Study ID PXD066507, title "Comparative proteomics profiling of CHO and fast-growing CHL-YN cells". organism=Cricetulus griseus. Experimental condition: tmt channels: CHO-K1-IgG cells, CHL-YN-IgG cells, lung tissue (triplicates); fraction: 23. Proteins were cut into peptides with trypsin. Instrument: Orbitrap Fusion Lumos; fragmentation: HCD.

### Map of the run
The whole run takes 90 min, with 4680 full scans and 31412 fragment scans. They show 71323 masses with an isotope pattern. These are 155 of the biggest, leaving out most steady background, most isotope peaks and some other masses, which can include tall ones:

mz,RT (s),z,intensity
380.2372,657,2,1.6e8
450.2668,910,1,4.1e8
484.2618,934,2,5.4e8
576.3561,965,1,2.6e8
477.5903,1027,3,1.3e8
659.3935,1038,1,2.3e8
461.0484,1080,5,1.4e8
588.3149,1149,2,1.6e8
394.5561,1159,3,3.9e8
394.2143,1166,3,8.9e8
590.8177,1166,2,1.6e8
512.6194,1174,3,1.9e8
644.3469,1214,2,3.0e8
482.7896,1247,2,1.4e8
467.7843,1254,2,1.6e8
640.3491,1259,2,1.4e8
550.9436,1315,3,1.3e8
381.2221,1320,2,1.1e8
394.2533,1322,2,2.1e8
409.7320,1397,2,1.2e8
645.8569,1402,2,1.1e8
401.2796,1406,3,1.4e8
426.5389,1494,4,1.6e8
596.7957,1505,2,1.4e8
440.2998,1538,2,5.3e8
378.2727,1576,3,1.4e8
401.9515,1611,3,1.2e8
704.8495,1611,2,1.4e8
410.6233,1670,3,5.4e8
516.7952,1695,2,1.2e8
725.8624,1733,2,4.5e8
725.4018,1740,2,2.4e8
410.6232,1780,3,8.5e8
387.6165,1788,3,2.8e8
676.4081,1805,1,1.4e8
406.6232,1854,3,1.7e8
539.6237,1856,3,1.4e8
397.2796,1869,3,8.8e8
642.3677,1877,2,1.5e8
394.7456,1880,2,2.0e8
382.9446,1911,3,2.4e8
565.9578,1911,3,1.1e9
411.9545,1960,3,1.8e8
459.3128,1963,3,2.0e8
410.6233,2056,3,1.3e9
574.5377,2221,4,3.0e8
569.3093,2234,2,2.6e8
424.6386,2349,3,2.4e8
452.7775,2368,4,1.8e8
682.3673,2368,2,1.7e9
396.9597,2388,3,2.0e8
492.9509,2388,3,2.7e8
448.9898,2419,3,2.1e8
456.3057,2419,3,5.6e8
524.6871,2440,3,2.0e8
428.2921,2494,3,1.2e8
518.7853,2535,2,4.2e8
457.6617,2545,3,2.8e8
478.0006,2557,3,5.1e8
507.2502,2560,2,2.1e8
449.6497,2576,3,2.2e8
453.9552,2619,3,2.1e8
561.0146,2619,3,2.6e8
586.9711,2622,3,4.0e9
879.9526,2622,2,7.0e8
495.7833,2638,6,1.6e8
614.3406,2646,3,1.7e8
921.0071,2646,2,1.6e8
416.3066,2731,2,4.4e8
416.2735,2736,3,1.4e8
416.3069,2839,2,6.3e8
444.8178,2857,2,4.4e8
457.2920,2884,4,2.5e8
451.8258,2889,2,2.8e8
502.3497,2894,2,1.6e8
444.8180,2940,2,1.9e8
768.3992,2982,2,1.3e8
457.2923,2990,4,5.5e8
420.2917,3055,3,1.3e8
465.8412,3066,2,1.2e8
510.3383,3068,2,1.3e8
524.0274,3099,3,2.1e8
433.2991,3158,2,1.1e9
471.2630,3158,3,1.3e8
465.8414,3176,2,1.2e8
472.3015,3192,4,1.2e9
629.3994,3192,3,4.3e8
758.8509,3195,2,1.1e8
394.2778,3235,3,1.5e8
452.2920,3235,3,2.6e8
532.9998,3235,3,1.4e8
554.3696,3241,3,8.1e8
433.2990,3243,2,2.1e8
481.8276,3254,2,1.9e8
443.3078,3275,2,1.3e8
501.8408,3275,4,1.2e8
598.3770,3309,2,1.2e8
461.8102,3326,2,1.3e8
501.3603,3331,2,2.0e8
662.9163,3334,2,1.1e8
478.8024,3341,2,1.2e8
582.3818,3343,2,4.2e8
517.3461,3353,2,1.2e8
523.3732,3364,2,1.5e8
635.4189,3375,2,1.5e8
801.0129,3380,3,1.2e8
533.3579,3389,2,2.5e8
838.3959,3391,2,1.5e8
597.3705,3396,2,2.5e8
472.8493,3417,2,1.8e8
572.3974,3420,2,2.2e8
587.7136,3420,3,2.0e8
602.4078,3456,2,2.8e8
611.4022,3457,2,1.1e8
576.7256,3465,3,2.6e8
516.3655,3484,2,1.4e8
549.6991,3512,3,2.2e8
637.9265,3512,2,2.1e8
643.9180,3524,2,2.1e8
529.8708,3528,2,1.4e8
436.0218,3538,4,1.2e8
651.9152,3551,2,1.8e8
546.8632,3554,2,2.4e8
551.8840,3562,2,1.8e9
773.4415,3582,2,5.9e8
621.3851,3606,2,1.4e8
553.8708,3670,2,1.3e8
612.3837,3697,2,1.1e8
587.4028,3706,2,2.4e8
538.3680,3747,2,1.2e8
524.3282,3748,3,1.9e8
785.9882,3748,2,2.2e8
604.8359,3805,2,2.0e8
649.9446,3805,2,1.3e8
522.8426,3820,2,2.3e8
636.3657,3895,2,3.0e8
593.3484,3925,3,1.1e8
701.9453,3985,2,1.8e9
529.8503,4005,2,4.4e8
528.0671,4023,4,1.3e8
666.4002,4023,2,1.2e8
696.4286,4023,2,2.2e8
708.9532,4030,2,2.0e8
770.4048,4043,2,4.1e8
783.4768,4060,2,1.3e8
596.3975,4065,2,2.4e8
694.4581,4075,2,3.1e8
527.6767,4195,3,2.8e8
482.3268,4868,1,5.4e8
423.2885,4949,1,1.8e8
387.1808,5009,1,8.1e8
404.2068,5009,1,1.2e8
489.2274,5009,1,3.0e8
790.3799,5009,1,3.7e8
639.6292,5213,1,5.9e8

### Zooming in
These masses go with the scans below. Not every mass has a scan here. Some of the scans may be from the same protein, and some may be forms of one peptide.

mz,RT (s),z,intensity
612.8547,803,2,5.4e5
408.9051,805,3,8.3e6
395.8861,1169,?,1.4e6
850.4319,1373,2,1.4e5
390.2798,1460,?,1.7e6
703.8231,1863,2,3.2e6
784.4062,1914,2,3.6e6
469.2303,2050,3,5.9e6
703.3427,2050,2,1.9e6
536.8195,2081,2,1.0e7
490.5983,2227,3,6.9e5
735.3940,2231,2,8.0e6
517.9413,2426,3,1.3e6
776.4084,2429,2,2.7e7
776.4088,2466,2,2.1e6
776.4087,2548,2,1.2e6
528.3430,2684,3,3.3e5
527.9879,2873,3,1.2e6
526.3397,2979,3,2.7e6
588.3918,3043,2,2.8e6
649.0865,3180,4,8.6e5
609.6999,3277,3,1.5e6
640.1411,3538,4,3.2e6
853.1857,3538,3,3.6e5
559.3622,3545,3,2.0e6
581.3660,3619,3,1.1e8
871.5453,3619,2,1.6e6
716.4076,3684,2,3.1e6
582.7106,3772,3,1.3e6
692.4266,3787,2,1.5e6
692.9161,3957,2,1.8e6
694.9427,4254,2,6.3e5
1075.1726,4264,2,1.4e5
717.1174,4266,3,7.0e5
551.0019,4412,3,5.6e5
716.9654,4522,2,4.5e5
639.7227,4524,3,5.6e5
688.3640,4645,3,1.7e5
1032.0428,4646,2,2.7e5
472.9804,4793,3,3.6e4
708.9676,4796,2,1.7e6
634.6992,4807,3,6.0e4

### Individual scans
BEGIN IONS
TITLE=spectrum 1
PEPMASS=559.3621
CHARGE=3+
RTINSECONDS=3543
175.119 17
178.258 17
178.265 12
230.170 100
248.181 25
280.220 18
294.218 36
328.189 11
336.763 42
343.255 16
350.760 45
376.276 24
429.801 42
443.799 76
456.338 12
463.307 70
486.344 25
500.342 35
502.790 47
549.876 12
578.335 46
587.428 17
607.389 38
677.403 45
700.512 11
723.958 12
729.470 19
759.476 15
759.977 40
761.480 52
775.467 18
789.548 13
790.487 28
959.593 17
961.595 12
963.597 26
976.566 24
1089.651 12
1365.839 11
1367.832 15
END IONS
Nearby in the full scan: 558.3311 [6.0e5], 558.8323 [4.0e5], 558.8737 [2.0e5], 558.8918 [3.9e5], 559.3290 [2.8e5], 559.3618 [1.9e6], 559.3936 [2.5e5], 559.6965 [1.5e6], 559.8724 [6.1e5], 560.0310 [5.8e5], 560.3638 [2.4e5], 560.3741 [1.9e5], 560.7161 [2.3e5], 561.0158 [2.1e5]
First choice: (tmt)-K(tmt)IWLVDSK(tmt) (confident, 99%)
Peaks accounted for: 376.276 y1; 463.307 y2; 578.335 y3; 677.403 y4; 790.487 y5; 976.566 y6; 1089.651 y7; 587.428 b1; 294.218 b1^2; 700.512 b2; 350.760 b2^2; 443.799 b3^2; 500.342 b4^2; 549.876 b5^2; 607.389 b6^2; 328.189 internal LVD; 230.170 intact tag

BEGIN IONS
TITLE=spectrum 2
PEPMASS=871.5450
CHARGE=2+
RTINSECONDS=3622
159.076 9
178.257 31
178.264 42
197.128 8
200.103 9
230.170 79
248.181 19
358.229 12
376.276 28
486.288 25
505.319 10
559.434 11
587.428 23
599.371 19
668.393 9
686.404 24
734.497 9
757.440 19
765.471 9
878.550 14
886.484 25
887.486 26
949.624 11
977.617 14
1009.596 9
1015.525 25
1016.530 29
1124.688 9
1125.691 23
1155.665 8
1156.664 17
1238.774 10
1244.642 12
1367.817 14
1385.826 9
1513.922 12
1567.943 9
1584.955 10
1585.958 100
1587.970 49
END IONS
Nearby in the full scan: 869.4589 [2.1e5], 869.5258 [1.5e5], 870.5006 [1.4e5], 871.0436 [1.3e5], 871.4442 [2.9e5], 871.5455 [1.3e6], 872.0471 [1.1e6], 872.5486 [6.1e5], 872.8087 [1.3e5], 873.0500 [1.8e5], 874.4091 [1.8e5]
First choice: (tmt)-K(tmt)FSGVFLEK(tmt) (confident, 99%)
Peaks accounted for: 376.276 y1; 505.319 y2; 765.471 y4; 1155.665 y8; 587.428 b1; 734.497 b2; 878.550 b4; 977.617 b5; 1124.688 b6; 559.434 a1; 949.624 a5; 230.170 intact tag

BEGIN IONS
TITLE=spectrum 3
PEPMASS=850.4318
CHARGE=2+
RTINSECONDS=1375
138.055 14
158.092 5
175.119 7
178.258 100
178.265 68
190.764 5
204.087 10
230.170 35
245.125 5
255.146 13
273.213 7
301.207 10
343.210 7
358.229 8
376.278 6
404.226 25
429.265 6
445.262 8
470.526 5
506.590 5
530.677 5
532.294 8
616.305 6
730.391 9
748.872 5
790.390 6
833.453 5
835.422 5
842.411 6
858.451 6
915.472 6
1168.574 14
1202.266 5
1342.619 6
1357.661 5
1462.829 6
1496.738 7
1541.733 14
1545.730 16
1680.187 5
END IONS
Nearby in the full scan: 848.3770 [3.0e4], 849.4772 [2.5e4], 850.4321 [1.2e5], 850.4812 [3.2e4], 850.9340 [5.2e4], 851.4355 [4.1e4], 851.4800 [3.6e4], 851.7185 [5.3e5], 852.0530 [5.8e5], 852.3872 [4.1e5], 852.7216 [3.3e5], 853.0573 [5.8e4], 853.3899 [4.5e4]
First choice: (tmt)-AGSSPTQGAQNEAPR (confident, 99%)
Peaks accounted for: 175.119 y1; 343.210 y3; 842.411 y8; 1168.574 y11; 1342.619 y13; 301.207 b1; 358.229 b2; 445.262 b3; 532.294 b4; 730.391 b6; 858.451 b7; 915.472 b8; 1357.661 b12; 158.092 y1-NH3; 255.146 y2-NH3; 273.213 a1; 230.170 intact tag

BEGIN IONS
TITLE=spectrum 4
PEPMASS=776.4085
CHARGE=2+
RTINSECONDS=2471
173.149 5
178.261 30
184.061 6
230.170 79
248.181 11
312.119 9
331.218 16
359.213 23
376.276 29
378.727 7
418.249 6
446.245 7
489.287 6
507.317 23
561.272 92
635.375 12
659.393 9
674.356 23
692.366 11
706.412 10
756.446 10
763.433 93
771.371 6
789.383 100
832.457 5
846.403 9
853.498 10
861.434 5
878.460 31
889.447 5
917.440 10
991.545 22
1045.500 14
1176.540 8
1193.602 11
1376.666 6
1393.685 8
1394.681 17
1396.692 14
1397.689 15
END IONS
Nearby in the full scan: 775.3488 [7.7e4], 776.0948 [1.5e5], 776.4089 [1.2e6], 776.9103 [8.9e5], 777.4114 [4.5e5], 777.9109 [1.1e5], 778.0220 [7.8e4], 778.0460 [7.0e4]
First choice: (tmt)-ESDLN(deam)GAQMK(tmt) (confident, 99%)
Peaks accounted for: 376.276 y1; 507.317 y2; 635.375 y3; 706.412 y4; 763.433 y5; 878.460 y6; 991.545 y7; 1193.602 y9; 359.213 b1; 446.245 b2; 561.272 b3; 674.356 b4; 789.383 b5; 846.403 b6; 917.440 b7; 1045.500 b8; 1176.540 b9; 861.434 y6-NH3; 771.371 b5-H2O; 331.218 a1; 418.249 a2; 889.447 a7; 230.170 intact tag

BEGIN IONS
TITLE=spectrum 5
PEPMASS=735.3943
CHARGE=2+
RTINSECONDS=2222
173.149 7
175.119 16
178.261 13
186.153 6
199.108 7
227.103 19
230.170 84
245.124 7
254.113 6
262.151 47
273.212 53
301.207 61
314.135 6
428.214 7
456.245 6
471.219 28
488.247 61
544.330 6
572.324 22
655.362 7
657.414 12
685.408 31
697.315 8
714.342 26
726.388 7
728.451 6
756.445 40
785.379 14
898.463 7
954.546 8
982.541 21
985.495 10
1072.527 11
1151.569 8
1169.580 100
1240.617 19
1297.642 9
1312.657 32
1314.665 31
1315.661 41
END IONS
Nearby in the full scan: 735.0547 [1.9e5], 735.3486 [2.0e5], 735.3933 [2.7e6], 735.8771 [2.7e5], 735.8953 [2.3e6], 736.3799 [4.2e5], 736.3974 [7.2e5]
First choice: (tmt)-APSSLAPEPESR (confident, 99%)
Peaks accounted for: 175.119 y1; 262.151 y2; 488.247 y4; 714.342 y6; 785.379 y7; 898.463 y8; 985.495 y9; 1072.527 y10; 1169.580 y11; 301.207 b1; 572.324 b4; 685.408 b5; 756.445 b6; 982.541 b8; 245.124 y2-NH3; 471.219 y4-NH3; 697.315 y6-NH3; 1151.569 y11-H2O; 273.212 a1; 544.330 a4; 657.414 a5; 728.451 a6; 954.546 a8; 726.388 parent-H2O^2; 199.108 internal PE-CO; 227.103 internal PE; 314.135 internal PES; 456.245 internal PSSLA; 230.170 intact tag

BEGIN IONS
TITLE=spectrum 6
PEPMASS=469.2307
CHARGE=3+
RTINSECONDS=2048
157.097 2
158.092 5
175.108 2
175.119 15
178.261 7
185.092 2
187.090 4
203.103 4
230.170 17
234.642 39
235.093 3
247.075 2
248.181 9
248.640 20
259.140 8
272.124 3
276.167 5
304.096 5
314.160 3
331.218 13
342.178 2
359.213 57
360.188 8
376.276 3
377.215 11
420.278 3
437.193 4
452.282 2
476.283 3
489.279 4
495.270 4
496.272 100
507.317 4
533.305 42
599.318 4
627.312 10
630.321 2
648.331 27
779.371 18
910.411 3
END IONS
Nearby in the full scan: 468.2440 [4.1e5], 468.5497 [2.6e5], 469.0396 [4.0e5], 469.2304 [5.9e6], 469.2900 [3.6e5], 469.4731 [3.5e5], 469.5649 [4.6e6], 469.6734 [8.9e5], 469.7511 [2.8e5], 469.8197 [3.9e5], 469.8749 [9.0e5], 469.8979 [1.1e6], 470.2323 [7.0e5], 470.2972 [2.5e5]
First choice: (tmt)-EHMMDGVTTR (confident, 99%)
Peaks accounted for: 175.119 y1; 276.167 y2; 377.215 y3; 476.283 y4; 533.305 y5; 648.331 y6; 779.371 y7; 910.411 y8; 359.213 b1; 496.272 b2; 248.640 b2^2; 627.312 b3; 314.160 b3^2; 437.193 b5^2; 158.092 y1-NH3; 259.140 y2-NH3; 360.188 y3-NH3; 630.321 y6-H2O; 331.218 a1; 599.318 a3; 157.097 internal GV; 175.108 internal TT-CO; 185.092 internal TT-H2O; 203.103 internal TT; 247.075 internal MD; 272.124 internal DGV; 304.096 internal MDG; 230.170 intact tag

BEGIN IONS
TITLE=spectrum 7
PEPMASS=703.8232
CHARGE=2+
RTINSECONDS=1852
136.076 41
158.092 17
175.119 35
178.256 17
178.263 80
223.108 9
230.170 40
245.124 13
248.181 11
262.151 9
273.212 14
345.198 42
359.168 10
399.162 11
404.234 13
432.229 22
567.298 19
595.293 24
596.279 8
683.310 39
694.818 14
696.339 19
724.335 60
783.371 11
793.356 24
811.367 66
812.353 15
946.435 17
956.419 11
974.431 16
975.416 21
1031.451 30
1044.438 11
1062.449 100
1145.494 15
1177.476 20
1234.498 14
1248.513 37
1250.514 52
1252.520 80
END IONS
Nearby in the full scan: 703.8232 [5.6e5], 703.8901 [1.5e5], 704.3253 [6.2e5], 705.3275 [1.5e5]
First choice: (tmt)-DSYESYGNSR (confident, 99%)
Peaks accounted for: 175.119 y1; 262.151 y2; 596.279 y5; 683.310 y6; 812.353 y7; 975.416 y8; 1062.449 y9; 345.198 b1; 432.229 b2; 595.293 b3; 724.335 b4; 811.367 b5; 974.431 b6; 1031.451 b7; 1145.494 b8; 158.092 y1-NH3; 245.124 y2-NH3; 359.168 y3-NH3; 1044.438 y9-H2O; 793.356 b5-H2O; 956.419 b6-H2O; 404.234 a2; 567.298 a3; 696.339 a4; 783.371 a5; 946.435 a6; 694.818 parent-H2O^2; 136.076 immonium Y; 230.170 intact tag

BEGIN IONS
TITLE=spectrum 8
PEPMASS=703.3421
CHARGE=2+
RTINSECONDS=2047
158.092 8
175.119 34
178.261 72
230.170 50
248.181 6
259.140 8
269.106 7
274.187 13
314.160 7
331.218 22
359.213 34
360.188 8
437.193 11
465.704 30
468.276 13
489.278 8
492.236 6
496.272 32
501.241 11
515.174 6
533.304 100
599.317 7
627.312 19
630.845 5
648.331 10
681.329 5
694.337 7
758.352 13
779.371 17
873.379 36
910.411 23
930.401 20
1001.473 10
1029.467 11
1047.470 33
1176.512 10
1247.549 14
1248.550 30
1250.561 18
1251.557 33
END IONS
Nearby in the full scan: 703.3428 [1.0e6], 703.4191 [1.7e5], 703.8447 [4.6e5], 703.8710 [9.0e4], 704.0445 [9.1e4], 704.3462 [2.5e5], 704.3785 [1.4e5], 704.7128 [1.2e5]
The same neutral mass as scan 6, in a different charge state and at about the same time. Shared peaks include scan 6's b2, b3, b5^2, y1, y5, y6, y7 and y8.
First choice: (tmt)-EHMMDGVTTR (confident, 99%)
Peaks accounted for: 175.119 y1; 533.304 y5; 648.331 y6; 779.371 y7; 910.411 y8; 1047.470 y9; 359.213 b1; 496.272 b2; 627.312 b3; 758.352 b4; 873.379 b5; 437.193 b5^2; 930.401 b6; 465.704 b6^2; 1029.467 b7; 158.092 y1-NH3; 259.140 y2-NH3; 360.188 y3-NH3; 331.218 a1; 468.276 a2; 599.317 a3; 1001.473 a7; 694.337 parent-H2O^2; 269.106 internal HM; 515.174 internal HMMD; 230.170 intact tag

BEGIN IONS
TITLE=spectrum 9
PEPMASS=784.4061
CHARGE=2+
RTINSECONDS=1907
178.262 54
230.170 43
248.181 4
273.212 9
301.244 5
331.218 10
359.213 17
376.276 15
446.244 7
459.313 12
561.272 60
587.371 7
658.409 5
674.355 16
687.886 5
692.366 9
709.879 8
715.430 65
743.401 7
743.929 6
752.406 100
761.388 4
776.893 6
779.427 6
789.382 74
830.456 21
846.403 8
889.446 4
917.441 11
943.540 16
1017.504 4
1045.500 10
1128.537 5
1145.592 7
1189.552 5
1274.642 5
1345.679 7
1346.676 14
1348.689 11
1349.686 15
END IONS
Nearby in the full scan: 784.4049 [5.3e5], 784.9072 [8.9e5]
Compared with scan 4, the neutral mass is about 16.00 Da heavier. Shared peaks include scan 4's b2, b3, b4, b5, b6, b7, b8 and y1. Moved by the same mass: that scan's y5 to 779.427.
First choice: (tmt)-ESDLN(deam)GAQM(ox)K(tmt) (confident, 99%)
Peaks accounted for: 376.276 y1; 779.427 y5; 359.213 b1; 446.244 b2; 561.272 b3; 674.355 b4; 789.382 b5; 846.403 b6; 917.441 b7; 1045.500 b8; 459.313 y2-CH4SO; 587.371 y3-CH4SO; 658.409 y4-CH4SO; 715.430 y5-CH4SO; 830.456 y6-CH4SO; 943.540 y7-CH4SO; 1145.592 y9-CH4SO; 1128.537 b9-CH4SO; 331.218 a1; 761.388 a5; 889.446 a7; 1017.504 a8; 752.406 parent-CH4SO^2; 230.170 intact tag

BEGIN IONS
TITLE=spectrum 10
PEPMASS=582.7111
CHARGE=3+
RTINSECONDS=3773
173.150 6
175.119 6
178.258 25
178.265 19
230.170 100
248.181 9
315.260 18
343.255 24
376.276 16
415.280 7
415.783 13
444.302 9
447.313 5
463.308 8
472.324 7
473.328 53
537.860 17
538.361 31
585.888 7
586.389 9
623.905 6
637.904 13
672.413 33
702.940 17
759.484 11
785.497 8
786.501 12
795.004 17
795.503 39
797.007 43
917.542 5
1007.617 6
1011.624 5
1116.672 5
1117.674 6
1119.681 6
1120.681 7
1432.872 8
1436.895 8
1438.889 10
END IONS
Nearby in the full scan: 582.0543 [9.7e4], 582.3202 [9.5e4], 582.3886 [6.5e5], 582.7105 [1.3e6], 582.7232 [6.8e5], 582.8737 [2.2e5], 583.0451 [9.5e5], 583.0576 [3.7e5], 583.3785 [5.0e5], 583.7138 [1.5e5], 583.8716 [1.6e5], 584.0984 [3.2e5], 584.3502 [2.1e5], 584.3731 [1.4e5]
First choice: (tmt)-LTLDLMK(tmt)PK(tmt) (confident, 99%)
Peaks accounted for: 376.276 y1; 473.328 y2; 537.860 y5^2; 343.255 b1; 444.302 b2; 672.413 b4; 785.497 b5; 315.260 a1; 230.170 intact tag

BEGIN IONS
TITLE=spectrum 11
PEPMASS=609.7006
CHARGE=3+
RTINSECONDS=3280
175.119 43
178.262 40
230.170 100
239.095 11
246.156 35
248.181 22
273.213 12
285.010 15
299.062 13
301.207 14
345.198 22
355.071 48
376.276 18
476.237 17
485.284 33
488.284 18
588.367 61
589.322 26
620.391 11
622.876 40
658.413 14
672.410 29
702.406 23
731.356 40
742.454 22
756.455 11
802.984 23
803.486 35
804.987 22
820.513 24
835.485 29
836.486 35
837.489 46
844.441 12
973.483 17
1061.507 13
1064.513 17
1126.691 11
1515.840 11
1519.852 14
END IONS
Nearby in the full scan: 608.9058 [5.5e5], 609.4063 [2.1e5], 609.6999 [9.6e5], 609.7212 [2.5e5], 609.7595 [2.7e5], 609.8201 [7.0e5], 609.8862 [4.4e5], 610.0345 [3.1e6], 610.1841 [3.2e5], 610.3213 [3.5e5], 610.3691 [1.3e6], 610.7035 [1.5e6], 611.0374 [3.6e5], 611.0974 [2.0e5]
First choice: none found

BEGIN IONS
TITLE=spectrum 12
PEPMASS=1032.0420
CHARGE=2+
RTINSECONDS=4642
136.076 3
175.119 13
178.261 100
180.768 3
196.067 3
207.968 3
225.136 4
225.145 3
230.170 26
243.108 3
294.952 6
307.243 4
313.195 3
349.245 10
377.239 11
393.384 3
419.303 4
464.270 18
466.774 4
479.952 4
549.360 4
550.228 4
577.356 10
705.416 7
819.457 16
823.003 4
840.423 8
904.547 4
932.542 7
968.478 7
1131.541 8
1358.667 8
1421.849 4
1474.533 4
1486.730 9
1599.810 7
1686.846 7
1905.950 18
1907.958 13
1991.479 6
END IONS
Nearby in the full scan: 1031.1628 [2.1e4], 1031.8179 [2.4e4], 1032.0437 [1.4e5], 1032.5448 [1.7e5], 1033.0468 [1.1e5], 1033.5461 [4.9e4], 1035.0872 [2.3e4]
First choice: (tmt)-FSLQNLYQTFSSGSVR (confident, 99%)
Peaks accounted for: 175.119 y1; 840.423 y8; 968.478 y9; 1131.541 y10; 1358.667 y12; 1486.730 y13; 1599.810 y14; 1686.846 y15; 377.239 b1; 464.270 b2; 577.356 b3; 705.416 b4; 819.457 b5; 932.542 b6; 349.245 a1; 549.360 a3; 904.547 a6; 243.108 internal QN; 136.076 immonium Y; 230.170 intact tag

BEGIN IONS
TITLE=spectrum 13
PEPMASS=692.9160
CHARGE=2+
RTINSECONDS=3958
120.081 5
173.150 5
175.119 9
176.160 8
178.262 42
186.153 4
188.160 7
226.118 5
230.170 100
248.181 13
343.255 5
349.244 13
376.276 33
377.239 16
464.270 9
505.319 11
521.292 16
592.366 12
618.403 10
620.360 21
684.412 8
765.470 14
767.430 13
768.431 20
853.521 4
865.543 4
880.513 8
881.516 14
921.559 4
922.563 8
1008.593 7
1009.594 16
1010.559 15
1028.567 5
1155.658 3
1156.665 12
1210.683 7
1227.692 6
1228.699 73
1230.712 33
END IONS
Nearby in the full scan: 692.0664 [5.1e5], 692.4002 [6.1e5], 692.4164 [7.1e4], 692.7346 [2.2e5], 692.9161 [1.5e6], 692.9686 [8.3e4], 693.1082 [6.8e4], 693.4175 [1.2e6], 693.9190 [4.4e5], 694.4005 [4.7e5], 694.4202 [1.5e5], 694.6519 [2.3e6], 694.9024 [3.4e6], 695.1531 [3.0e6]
Relative to scan 2, the neutral mass is about 357.26 Da lighter. Shared peaks include that scan's y1, y2 and y4. Moved by the same mass: scan 2's b2 to 377.239 (b1 here), b4 to 521.292 (b3 here), b5 to 620.360 (b4 here), b6 to 767.430 (b5 here).
First choice: (tmt)-FSGVFLEK(tmt) (confident, 99%)
Peaks accounted for: 376.276 y1; 505.319 y2; 618.403 y3; 765.470 y4; 921.559 y6; 1008.593 y7; 377.239 b1; 464.270 b2; 521.292 b3; 620.360 b4; 767.430 b5; 880.513 b6; 349.244 a1; 592.366 a4; 120.081 immonium F; 230.170 intact tag

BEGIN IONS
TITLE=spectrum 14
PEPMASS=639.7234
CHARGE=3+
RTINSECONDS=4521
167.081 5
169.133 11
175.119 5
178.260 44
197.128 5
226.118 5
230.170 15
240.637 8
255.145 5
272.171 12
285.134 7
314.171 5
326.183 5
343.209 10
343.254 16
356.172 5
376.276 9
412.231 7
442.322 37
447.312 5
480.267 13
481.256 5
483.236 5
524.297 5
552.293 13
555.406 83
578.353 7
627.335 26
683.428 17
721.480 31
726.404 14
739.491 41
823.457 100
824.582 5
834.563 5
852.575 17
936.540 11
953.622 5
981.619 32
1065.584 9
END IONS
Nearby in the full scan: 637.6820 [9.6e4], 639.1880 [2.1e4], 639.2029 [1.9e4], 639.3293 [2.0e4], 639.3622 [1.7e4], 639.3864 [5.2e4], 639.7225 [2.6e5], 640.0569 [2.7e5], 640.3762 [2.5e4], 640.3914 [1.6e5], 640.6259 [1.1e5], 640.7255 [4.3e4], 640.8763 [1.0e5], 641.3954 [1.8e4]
First choice: (tmt)-LVLPSLELPVFHAPR (confident, 99%)
Peaks accounted for: 175.119 y1; 272.171 y2; 343.209 y3; 480.267 y4; 240.637 y4^2; 627.335 y5; 314.171 y5^2; 726.404 y6; 823.457 y7; 412.231 y7^2; 936.540 y8; 1065.584 y9; 343.254 b1; 442.322 b2; 555.406 b3; 739.491 b5; 852.575 b6; 981.619 b7; 255.145 y2-NH3; 326.183 y3-NH3; 721.480 b5-H2O; 834.563 b6-H2O; 824.582 a6; 953.622 a7; 169.133 internal PV-CO; 197.128 internal PV; 285.134 internal FH; 356.172 internal FHA; 481.256 internal PVFH; 552.293 internal PVFHA; 230.170 intact tag

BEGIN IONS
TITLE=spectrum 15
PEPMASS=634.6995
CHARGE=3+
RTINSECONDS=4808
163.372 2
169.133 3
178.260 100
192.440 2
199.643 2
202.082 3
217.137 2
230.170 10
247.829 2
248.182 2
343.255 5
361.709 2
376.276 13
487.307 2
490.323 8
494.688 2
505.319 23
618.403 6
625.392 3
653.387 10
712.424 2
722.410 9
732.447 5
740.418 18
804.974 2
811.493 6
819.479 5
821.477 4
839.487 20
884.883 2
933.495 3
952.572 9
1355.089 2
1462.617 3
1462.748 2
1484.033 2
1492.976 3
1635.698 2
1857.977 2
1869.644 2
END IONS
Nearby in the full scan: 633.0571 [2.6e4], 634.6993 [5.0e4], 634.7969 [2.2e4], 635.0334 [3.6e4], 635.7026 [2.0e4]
First choice: (tmt)-LFYSVLMSNIEK(tmt) (confident, 99%)
Peaks accounted for: 376.276 y1; 505.319 y2; 618.403 y3; 732.447 y4; 819.479 y5; 343.255 b1; 490.323 b2; 653.387 b3; 740.418 b4; 839.487 b5; 952.572 b6; 487.307 y2-H2O; 933.495 y6-NH3; 722.410 b4-H2O; 821.477 b5-H2O; 625.392 a3; 712.424 a4; 811.493 a5; 202.082 internal SN; 230.170 intact tag

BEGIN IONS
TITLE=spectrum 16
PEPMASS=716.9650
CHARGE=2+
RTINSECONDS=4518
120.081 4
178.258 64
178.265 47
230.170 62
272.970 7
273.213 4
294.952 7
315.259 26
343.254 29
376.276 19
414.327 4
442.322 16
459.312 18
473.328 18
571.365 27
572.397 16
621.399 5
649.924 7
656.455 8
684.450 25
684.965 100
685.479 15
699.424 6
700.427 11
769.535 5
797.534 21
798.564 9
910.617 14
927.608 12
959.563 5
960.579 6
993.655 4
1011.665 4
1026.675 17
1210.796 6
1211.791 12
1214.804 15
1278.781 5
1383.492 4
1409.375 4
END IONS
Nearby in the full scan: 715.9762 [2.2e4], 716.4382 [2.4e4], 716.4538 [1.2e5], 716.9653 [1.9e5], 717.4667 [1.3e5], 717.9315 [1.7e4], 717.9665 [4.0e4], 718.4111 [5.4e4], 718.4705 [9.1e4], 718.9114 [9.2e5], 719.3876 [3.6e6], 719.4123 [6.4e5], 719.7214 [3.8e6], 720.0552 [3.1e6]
First choice: (tmt)-IVEILLM(ox)K(tmt) (confident, 99%)
Peaks accounted for: 376.276 y1; 343.254 b1; 442.322 b2; 571.365 b3; 684.450 b4; 797.534 b5; 910.617 b6; 459.312 y2-CH4SO; 572.397 y3-CH4SO; 685.479 y4-CH4SO; 798.564 y5-CH4SO; 927.608 y6-CH4SO; 1026.675 y7-CH4SO; 993.655 b7-CH4SO; 315.259 a1; 414.327 a2; 656.455 a4; 769.535 a5; 684.965 parent-CH4SO^2; 230.170 intact tag

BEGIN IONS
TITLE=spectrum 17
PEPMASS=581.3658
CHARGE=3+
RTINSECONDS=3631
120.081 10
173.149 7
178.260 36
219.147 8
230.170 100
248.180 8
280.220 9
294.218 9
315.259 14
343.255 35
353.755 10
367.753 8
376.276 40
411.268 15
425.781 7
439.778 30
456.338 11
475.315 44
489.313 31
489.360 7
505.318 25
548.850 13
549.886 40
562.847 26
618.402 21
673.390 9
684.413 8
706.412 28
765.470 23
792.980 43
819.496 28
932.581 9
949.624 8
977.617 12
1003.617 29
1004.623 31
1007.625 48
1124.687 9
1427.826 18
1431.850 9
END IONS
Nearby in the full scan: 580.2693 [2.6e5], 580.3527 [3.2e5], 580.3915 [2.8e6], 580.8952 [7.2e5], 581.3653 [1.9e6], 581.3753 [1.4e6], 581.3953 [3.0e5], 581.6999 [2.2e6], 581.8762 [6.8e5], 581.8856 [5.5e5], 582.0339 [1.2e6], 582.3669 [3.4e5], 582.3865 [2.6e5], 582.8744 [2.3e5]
The same neutral mass as scan 2, in a different charge state and at about the same time. Recurring here: that scan's b5, b6, y1, y2 and y4.
First choice: (tmt)-K(tmt)FSGVFLEK(tmt) (confident, 99%)
Peaks accounted for: 376.276 y1; 505.318 y2; 618.402 y3; 765.470 y4; 294.218 b1^2; 367.753 b2^2; 411.268 b3^2; 439.778 b4^2; 977.617 b5; 489.313 b5^2; 1124.687 b6; 562.847 b6^2; 949.624 a5; 120.081 immonium F; 230.170 intact tag

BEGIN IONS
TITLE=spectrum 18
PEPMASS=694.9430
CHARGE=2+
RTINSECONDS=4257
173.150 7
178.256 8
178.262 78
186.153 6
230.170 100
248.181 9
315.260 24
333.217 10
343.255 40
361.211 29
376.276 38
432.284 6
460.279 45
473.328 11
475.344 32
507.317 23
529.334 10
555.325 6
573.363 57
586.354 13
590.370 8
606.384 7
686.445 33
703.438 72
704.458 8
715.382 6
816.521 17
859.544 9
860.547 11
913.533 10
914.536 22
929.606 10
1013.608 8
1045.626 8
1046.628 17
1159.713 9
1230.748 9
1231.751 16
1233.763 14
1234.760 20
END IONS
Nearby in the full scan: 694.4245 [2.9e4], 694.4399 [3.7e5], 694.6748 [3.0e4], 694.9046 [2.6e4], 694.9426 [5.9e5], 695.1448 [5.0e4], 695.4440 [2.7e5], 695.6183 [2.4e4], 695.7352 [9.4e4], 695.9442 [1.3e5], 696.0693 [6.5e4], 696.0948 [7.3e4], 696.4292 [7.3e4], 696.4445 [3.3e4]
First choice: (tmt)-MVLLPVMK(tmt) (confident, 99%)
Peaks accounted for: 376.276 y1; 507.317 y2; 606.384 y3; 703.438 y4; 816.521 y5; 929.606 y6; 361.211 b1; 460.279 b2; 573.363 b3; 686.445 b4; 1013.608 b7; 333.217 a1; 432.284 a2; 230.170 intact tag
Probably co-isolated: (tmt)-LWGVIDVK(tmt) (2+), giving 475.344 y2; 529.334 b2; 586.354 b3; 590.370 y3; 859.544 y6; 913.533 b6; 1045.626 y7

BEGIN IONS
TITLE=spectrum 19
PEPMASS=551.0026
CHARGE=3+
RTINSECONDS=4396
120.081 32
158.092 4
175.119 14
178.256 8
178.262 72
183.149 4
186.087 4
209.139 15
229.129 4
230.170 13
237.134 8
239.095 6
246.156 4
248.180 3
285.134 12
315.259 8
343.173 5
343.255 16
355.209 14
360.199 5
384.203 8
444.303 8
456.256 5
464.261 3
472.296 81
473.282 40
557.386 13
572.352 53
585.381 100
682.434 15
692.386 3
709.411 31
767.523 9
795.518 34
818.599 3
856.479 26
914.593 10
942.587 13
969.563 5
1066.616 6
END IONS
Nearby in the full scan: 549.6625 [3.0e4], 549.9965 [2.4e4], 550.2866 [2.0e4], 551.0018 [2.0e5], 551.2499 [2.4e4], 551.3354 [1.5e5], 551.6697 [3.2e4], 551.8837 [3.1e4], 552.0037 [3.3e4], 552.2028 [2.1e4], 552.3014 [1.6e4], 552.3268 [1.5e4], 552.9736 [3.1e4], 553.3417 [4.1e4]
First choice: (tmt)-IEIPLFHVLNAR (confident, 99%)
Peaks accounted for: 175.119 y1; 246.156 y2; 360.199 y3; 473.282 y4; 572.352 y5; 709.411 y6; 355.209 y6^2; 856.479 y7; 969.563 y8; 1066.616 y9; 343.255 b1; 472.296 b2; 585.381 b3; 682.434 b4; 795.518 b5; 942.587 b6; 158.092 y1-NH3; 229.129 y2-NH3; 343.173 y3-NH3; 456.256 y4-NH3; 692.386 y6-NH3; 315.259 a1; 444.303 a2; 557.386 a3; 767.523 a5; 914.593 a6; 186.087 internal NA; 209.139 internal HV-CO; 237.134 internal HV; 285.134 internal FH; 384.203 internal FHV; 464.261 internal HVLN; 120.081 immonium F; 230.170 intact tag

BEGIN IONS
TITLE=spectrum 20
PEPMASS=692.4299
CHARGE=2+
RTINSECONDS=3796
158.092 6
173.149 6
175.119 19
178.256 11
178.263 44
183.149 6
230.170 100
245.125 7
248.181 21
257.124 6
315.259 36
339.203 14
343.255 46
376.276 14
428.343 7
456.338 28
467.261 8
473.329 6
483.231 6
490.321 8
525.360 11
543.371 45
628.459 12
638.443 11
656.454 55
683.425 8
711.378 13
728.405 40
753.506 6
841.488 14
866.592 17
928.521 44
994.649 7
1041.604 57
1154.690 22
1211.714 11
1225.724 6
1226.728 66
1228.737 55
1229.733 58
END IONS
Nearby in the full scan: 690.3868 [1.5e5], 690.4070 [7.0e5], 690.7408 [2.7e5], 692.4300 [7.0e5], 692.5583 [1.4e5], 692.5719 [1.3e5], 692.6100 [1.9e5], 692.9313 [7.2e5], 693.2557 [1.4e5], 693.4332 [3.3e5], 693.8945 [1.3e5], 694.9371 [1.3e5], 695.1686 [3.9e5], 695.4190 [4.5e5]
First choice: (tmt)-LLSLPIQQSR (confident, 99%)
Peaks accounted for: 175.119 y1; 728.405 y6; 841.488 y7; 928.521 y8; 1041.604 y9; 343.255 b1; 456.338 b2; 543.371 b3; 656.454 b4; 753.506 b5; 866.592 b6; 994.649 b7; 158.092 y1-NH3; 245.125 y2-NH3; 711.378 y6-NH3; 525.360 b3-H2O; 638.443 b4-H2O; 315.259 a1; 428.343 a2; 628.459 a4; 683.425 parent-H2O^2; 257.124 internal QQ; 339.203 internal PIQ; 467.261 internal PIQQ; 230.170 intact tag

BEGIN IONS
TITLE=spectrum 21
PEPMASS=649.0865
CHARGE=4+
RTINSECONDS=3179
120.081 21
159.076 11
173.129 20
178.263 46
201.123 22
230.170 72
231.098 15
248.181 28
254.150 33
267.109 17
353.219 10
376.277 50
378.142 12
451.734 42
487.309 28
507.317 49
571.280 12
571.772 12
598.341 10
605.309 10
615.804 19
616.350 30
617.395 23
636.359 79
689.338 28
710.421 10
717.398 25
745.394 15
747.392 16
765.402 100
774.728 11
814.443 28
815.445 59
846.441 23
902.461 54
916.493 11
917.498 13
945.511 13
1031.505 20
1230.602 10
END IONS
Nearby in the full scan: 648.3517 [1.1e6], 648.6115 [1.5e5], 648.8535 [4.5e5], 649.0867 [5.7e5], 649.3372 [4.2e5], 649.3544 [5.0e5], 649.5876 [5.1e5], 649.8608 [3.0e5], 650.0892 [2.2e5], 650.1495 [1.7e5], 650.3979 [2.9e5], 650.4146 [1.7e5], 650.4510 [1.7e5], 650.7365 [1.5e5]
First choice: ASLTEEK(tmt)EVFAQEHEEMK(tmt) (confident, 99%)
Peaks accounted for: 376.277 y1; 507.317 y2; 636.359 y3; 765.402 y4; 902.461 y5; 451.734 y5^2; 1031.505 y6; 1230.602 y8; 615.804 y8^2; 689.338 y9^2; 774.728 y15^3; 159.076 b2; 846.441 b13^2; 747.392 y4-H2O; 571.280 y7-H2O^2; 571.772 y7-NH3^2; 254.150 b3-H2O; 173.129 internal SL-CO; 201.123 internal SL; 231.098 internal TE; 267.109 internal EH; 487.309 internal EK(tmt); 598.341 internal EEK(tmt)-H2O; 616.350 internal EEK(tmt); 717.398 internal TEEK(tmt); 745.394 internal EEK(tmt)E; 120.081 immonium F; 230.170 intact tag

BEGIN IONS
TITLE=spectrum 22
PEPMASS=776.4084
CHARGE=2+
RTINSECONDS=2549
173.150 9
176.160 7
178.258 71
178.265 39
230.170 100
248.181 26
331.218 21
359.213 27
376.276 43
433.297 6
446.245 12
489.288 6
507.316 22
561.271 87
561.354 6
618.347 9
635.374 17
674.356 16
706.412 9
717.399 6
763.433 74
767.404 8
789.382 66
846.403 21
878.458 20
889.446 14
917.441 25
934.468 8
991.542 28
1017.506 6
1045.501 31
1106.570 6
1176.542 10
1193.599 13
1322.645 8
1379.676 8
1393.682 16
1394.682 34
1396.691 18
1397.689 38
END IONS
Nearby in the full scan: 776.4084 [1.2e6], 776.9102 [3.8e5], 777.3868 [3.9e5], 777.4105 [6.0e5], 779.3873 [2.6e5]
The same precursor as scan 4. The peaks in common include that scan's y1, y2, y3, y4, y5, y6, y7 and y9.
First choice: (tmt)-ESDLN(deam)GAQMK(tmt) (confident, 99%)
Peaks accounted for: 376.276 y1; 507.316 y2; 635.374 y3; 706.412 y4; 763.433 y5; 878.458 y6; 991.542 y7; 1106.570 y8; 1193.599 y9; 359.213 b1; 446.245 b2; 561.271 b3; 674.356 b4; 789.382 b5; 846.403 b6; 917.441 b7; 1045.501 b8; 1176.542 b9; 618.347 y3-NH3; 331.218 a1; 889.446 a7; 1017.506 a8; 767.404 parent-H2O^2; 230.170 intact tag

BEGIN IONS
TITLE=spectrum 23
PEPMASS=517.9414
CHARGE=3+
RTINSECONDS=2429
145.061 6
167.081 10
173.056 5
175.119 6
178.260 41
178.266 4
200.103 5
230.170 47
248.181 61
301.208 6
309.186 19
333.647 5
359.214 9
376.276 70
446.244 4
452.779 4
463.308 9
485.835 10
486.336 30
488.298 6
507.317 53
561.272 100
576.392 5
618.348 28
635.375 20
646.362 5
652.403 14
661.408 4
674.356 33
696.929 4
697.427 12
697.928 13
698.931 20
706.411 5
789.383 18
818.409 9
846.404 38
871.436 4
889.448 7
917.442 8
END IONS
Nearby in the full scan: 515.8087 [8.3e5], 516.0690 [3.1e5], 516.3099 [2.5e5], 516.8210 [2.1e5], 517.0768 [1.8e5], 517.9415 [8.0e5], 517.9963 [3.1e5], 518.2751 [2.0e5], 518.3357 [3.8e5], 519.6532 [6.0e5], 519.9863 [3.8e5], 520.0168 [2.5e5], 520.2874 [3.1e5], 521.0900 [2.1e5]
The same neutral mass as scan 4, at another charge. Shared peaks include that scan's b4, b5, b6, b7, y1, y2, y3 and y4.
First choice: (tmt)-ESDLN(deam)GAQMK(tmt) (confident, 99%)
Peaks accounted for: 376.276 y1; 507.317 y2; 635.375 y3; 706.411 y4; 359.214 b1; 446.244 b2; 561.272 b3; 674.356 b4; 789.383 b5; 846.404 b6; 917.442 b7; 618.348 y3-NH3; 646.362 a4; 818.409 a6; 889.448 a7; 145.061 internal N(deam)G-CO; 173.056 internal N(deam)G; 200.103 internal AQ; 230.170 intact tag

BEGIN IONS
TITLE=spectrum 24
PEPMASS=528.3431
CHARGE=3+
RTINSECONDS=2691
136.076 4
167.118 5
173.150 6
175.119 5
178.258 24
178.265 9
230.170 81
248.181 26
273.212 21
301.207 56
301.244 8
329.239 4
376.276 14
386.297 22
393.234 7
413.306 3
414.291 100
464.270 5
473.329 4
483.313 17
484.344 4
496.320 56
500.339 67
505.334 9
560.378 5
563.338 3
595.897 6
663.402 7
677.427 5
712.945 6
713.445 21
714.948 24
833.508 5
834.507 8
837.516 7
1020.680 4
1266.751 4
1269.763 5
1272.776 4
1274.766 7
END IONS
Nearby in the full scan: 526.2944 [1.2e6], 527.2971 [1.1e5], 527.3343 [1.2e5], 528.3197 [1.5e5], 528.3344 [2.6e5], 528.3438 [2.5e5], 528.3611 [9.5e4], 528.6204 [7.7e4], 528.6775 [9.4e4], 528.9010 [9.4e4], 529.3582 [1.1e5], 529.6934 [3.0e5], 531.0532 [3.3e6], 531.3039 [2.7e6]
First choice: (tmt)-YAVSSIK(tmt)K(tmt) (probable, 90%)
Peaks accounted for: 376.276 y1; 1020.680 y5; 560.378 y6^2; 595.897 y7^2; 393.234 b1; 464.270 b2; 563.338 b3; 136.076 immonium Y; 230.170 intact tag

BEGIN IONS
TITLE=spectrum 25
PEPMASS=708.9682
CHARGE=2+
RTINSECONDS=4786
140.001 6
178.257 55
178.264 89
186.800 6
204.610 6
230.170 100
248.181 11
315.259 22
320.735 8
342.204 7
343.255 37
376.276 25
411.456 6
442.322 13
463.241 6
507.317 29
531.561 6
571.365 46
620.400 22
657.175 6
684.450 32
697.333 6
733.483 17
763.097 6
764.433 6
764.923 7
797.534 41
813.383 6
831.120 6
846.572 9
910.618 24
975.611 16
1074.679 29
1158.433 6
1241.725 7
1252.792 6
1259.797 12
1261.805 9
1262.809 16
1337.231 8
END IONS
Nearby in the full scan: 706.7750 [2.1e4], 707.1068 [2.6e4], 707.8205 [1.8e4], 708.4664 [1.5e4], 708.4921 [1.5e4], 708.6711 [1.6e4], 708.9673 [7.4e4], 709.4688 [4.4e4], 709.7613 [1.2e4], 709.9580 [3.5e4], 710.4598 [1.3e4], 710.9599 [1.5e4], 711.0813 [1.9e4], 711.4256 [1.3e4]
Relative to scan 16, this peptide measures about 15.99 Da lighter. Recurring here: scan 16's b1, b2, b3, b4, b5, b6 and y1.
First choice: (tmt)-IVEILLMK(tmt) (confident, 99%)
Peaks accounted for: 376.276 y1; 507.317 y2; 620.400 y3; 733.483 y4; 846.572 y5; 975.611 y6; 1074.679 y7; 343.255 b1; 442.322 b2; 571.365 b3; 684.450 b4; 797.534 b5; 910.618 b6; 315.259 a1; 342.204 internal VEI; 230.170 intact tag

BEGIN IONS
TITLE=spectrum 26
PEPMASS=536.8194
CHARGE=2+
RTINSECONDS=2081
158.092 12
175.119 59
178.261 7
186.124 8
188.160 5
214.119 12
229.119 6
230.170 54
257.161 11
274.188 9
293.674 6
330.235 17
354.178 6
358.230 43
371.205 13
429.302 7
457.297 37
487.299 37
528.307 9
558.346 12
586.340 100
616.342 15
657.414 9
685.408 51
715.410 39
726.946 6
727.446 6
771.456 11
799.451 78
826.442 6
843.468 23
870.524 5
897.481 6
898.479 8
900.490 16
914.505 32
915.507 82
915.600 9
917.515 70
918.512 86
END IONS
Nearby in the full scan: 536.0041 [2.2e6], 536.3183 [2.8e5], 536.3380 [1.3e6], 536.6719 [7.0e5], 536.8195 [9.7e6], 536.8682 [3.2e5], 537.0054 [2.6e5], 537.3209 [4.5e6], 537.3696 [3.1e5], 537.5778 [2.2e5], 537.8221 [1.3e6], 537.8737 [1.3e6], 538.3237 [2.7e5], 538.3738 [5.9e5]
First choice: (tmt)-QVEVNVR (confident, 99%)
Peaks accounted for: 175.119 y1; 274.188 y2; 487.299 y4; 616.342 y5; 715.410 y6; 358.230 b1; 457.297 b2; 586.340 b3; 685.408 b4; 799.451 b5; 158.092 y1-NH3; 257.161 y2-NH3; 371.205 y3-NH3; 330.235 a1; 429.302 a2; 558.346 a3; 657.414 a4; 771.456 a5; 528.307 parent-NH3^2; 186.124 internal VN-CO; 214.119 internal VN; 229.119 internal VE; 230.170 intact tag

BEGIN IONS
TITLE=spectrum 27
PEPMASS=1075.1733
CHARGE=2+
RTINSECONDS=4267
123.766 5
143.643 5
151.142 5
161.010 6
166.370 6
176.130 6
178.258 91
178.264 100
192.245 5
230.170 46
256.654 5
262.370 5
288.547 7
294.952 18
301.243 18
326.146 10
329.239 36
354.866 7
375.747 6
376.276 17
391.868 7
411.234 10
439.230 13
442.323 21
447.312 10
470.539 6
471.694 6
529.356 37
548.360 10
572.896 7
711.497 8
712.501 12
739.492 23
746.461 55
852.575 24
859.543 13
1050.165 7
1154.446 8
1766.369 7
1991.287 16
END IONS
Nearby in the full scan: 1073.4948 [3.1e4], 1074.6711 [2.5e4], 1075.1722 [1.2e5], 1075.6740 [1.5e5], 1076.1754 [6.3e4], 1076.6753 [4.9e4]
First choice: (tmt)-VLSPILPNNILPTTAK(tmt) (confident, 99%)
Peaks accounted for: 376.276 y1; 447.312 y2; 548.360 y3; 746.461 y5; 859.543 y6; 329.239 b1; 442.323 b2; 529.356 b3; 739.492 b5; 852.575 b6; 301.243 a1; 711.497 a5; 326.146 internal PNN; 439.230 internal LPNN; 230.170 intact tag

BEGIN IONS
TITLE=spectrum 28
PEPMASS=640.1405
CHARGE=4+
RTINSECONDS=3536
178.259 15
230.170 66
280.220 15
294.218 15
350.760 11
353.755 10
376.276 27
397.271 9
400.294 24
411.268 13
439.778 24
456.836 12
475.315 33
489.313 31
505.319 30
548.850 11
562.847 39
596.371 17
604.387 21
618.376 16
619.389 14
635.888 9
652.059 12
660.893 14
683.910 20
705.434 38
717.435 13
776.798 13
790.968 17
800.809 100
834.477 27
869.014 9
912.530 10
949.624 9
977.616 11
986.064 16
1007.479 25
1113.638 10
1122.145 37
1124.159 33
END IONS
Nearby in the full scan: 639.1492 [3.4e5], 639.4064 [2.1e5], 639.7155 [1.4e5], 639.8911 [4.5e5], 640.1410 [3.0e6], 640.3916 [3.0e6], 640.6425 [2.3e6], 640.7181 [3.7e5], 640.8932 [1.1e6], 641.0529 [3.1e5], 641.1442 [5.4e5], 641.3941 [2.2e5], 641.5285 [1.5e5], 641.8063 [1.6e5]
Relative to scan 17, the neutral mass is about 815.46 Da heavier. Recurring here: scan 17's b1^2, b3^2, b4^2, b5, b5^2, b6^2, y1 and y2.
First choice: (tmt)-K(tmt)FSGVFLEK(tmt)ETVEK(tmt) (confident, 99%)
Peaks accounted for: 376.276 y1; 505.319 y2; 604.387 y3; 705.434 y4; 834.477 y5; 596.371 y6^2; 660.893 y7^2; 717.435 y8^2; 790.968 y9^2; 869.014 y11^2; 912.530 y12^2; 986.064 y13^2; 294.218 b1^2; 411.268 b3^2; 439.778 b4^2; 977.616 b5; 489.313 b5^2; 562.847 b6^2; 619.389 b7^2; 683.910 b8^2; 618.376 b10^3; 652.059 b11^3; 949.624 a5; 635.888 parent-NH3^4; 230.170 intact tag

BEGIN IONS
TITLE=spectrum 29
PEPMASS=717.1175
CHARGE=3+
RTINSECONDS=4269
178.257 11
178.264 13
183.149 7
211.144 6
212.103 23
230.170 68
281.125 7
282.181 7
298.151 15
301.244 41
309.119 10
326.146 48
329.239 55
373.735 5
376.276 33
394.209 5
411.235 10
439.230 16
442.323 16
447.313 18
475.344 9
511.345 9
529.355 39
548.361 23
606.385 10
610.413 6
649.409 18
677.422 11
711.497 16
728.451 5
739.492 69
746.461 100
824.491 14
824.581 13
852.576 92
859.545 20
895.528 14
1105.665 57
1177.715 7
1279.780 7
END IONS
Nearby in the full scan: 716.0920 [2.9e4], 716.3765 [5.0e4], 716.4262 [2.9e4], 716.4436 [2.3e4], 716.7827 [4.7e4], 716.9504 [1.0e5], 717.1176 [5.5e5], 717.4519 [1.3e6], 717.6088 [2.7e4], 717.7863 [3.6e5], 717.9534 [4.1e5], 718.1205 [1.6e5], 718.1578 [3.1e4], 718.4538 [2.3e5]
The same neutral mass as scan 27, at another charge and at about the same time. The peaks in common include that scan's b3, b5, b6, y1, y2, y3, y5 and y6.
First choice: (tmt)-VLSPILPNNILPTTAK(tmt) (confident, 99%)
Peaks accounted for: 376.276 y1; 447.313 y2; 548.361 y3; 649.409 y4; 746.461 y5; 373.735 y5^2; 859.545 y6; 329.239 b1; 442.323 b2; 529.355 b3; 739.492 b5; 852.576 b6; 1177.715 b9; 728.451 y5-H2O; 511.345 b3-H2O; 301.244 a1; 711.497 a5; 824.581 a6; 183.149 internal PI-CO; 211.144 internal PI; 212.103 internal PN; 326.146 internal PNN; 439.230 internal LPNN; 230.170 intact tag

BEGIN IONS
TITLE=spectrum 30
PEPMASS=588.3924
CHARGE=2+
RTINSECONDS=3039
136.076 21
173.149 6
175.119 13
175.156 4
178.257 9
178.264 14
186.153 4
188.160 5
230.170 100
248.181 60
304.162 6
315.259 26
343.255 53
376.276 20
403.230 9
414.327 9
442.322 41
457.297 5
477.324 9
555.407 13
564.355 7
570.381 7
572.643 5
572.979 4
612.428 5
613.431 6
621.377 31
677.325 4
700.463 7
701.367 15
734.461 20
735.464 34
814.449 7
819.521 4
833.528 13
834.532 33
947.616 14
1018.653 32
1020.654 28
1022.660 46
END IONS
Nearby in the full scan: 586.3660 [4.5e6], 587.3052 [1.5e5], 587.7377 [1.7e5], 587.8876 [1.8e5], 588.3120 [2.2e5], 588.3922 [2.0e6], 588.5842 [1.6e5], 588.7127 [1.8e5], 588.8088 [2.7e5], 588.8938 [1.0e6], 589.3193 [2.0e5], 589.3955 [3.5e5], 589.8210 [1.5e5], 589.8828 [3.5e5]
First choice: (tmt)-LVIGSTK(tmt) (confident, 99%)
Peaks accounted for: 376.276 y1; 477.324 y2; 564.355 y3; 621.377 y4; 734.461 y5; 833.528 y6; 343.255 b1; 442.322 b2; 555.407 b3; 612.428 b4; 315.259 a1; 414.327 a2; 230.170 intact tag

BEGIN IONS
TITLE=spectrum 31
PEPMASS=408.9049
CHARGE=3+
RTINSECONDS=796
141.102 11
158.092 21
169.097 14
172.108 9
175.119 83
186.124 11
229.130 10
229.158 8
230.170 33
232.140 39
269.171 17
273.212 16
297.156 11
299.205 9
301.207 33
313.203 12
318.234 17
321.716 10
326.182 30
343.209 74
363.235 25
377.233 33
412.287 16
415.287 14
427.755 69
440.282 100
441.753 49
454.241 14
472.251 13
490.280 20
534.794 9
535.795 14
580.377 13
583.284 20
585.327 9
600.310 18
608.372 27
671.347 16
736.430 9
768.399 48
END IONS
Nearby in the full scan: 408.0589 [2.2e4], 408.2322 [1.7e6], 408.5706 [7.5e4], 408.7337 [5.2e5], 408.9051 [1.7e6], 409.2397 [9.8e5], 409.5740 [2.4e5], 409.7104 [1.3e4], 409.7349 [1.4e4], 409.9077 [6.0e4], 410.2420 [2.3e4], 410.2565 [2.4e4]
First choice: (tmt)-ARPAQEPAR (confident, 99%)
Peaks accounted for: 175.119 y1; 343.209 y3; 172.108 y3^2; 472.251 y4; 600.310 y5; 671.347 y6; 768.399 y7; 301.207 b1; 229.158 b2^2; 313.203 b4^2; 377.233 b5^2; 441.753 b6^2; 490.280 b7^2; 158.092 y1-NH3; 229.130 y2-NH3; 326.182 y3-NH3; 454.241 y4-H2O; 583.284 y5-NH3; 440.282 b2-NH3; 269.171 b3-NH3^2; 608.372 b4-NH3; 736.430 b5-NH3; 273.212 a1; 141.102 internal PA-CO; 169.097 internal PA; 297.156 internal PAQ; 230.170 intact tag

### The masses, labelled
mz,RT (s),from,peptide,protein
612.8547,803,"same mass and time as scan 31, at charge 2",(tmt)-ARPAQEPAR,Dnajb1
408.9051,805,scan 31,(tmt)-ARPAQEPAR,Dnajb1
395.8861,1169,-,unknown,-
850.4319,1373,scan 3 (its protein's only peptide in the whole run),(tmt)-AGSSPTQGAQNEAPR,Retinoic acid-induced protein 1 (A0A061IGD8) (rests on one peptide)
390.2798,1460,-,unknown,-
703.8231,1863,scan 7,(tmt)-DSYESYGNSR,Rbmx
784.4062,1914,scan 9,(tmt)-ESDLN(deam)GAQM(ox)K(tmt),Lmnb1
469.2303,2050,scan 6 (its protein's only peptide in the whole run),(tmt)-EHMMDGVTTR,Prkca (rests on one peptide)
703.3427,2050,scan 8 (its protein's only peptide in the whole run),(tmt)-EHMMDGVTTR,Prkca (rests on one peptide)
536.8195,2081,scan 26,(tmt)-QVEVNVR,Hgs
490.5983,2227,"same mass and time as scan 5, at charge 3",(tmt)-APSSLAPEPESR,Ak2
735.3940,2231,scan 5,(tmt)-APSSLAPEPESR,Ak2
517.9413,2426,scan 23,(tmt)-ESDLN(deam)GAQMK(tmt),Lmnb1
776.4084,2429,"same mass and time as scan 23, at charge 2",(tmt)-ESDLN(deam)GAQMK(tmt),Lmnb1
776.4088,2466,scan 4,(tmt)-ESDLN(deam)GAQMK(tmt),Lmnb1
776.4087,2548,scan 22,(tmt)-ESDLN(deam)GAQMK(tmt),Lmnb1
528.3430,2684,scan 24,(tmt)-YAVSSIK(tmt)K(tmt),Hgs
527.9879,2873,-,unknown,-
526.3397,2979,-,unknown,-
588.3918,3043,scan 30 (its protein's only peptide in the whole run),(tmt)-LVIGSTK(tmt),Periodic tryptophan protein 1 homolog (A0A061IIE8) (rests on one peptide)
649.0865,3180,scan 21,ASLTEEK(tmt)EVFAQEHEEMK(tmt),Malic enzyme (A0A8C2QNI5)
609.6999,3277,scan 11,unknown,-
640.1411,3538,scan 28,(tmt)-K(tmt)FSGVFLEK(tmt)ETVEK(tmt),Inmt
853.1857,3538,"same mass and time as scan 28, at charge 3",(tmt)-K(tmt)FSGVFLEK(tmt)ETVEK(tmt),Inmt
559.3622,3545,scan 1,(tmt)-K(tmt)IWLVDSK(tmt),Malic enzyme (A0A8C2QNI5)
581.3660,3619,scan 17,(tmt)-K(tmt)FSGVFLEK(tmt),Inmt
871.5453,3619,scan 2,(tmt)-K(tmt)FSGVFLEK(tmt),Inmt
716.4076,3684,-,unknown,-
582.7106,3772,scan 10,(tmt)-LTLDLMK(tmt)PK(tmt),Ankyrin repeat domain-containing protein 13A (A0A061I0U5)
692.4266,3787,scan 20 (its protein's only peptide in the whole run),(tmt)-LLSLPIQQSR,"CMP-N-acetylneuraminate-beta-galactosamide-alpha-2,3-sialyltransferase 4 (G3HFJ0) (rests on one peptide)"
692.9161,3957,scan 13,(tmt)-FSGVFLEK(tmt),Inmt
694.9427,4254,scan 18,(tmt)-MVLLPVMK(tmt),Strbp
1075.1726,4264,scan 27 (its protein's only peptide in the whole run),(tmt)-VLSPILPNNILPTTAK(tmt),Incenp (rests on one peptide)
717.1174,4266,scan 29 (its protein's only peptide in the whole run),(tmt)-VLSPILPNNILPTTAK(tmt),Incenp (rests on one peptide)
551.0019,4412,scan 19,(tmt)-IEIPLFHVLNAR,Ankyrin repeat domain-containing protein 13A (A0A061I0U5)
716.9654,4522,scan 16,(tmt)-IVEILLM(ox)K(tmt),a variant or close relative of Rbmx
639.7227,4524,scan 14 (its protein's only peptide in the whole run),(tmt)-LVLPSLELPVFHAPR,Apob (rests on one peptide)
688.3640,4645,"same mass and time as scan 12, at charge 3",(tmt)-FSLQNLYQTFSSGSVR,Inmt
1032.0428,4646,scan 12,(tmt)-FSLQNLYQTFSSGSVR,Inmt
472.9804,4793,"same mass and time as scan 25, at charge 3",(tmt)-IVEILLMK(tmt),a variant or close relative of Rbmx
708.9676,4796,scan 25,(tmt)-IVEILLMK(tmt),a variant or close relative of Rbmx
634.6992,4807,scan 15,(tmt)-LFYSVLMSNIEK(tmt),Malic enzyme (A0A8C2QNI5)

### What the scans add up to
- Scans 1, 15 and 21: 3 peptides of Malic enzyme (A0A8C2QNI5). These scans cover residues 85-96, 330-337 and 345-362 of its 578 residues.
- Scans 2, 12, 13, 17 and 28: 4 peptides of Indolethylamine N-methyltransferase (Inmt, G3HJL9). These scans cover residues 41-56 and 211-224 of its 262 residues.
- Scans 7, 16 and 25: 2 peptides of Heterogeneous nuclear ribonucleoprotein G-like 1-like protein (Rbmx, A0A061I1F0) or of its close relatives.
- Scans 10 and 19: 2 peptides of Ankyrin repeat domain-containing protein 13A (H671_4g13280, A0A061I0U5). These scans cover residues 231-239 and 431-442 of its 608 residues.
- Scans 24 and 26: 2 peptides of Hepatocyte growth factor-regulated tyrosine kinase substrate (Hgs, G3GX75). These scans cover residues 44-51 and 99-105 of its 776 residues.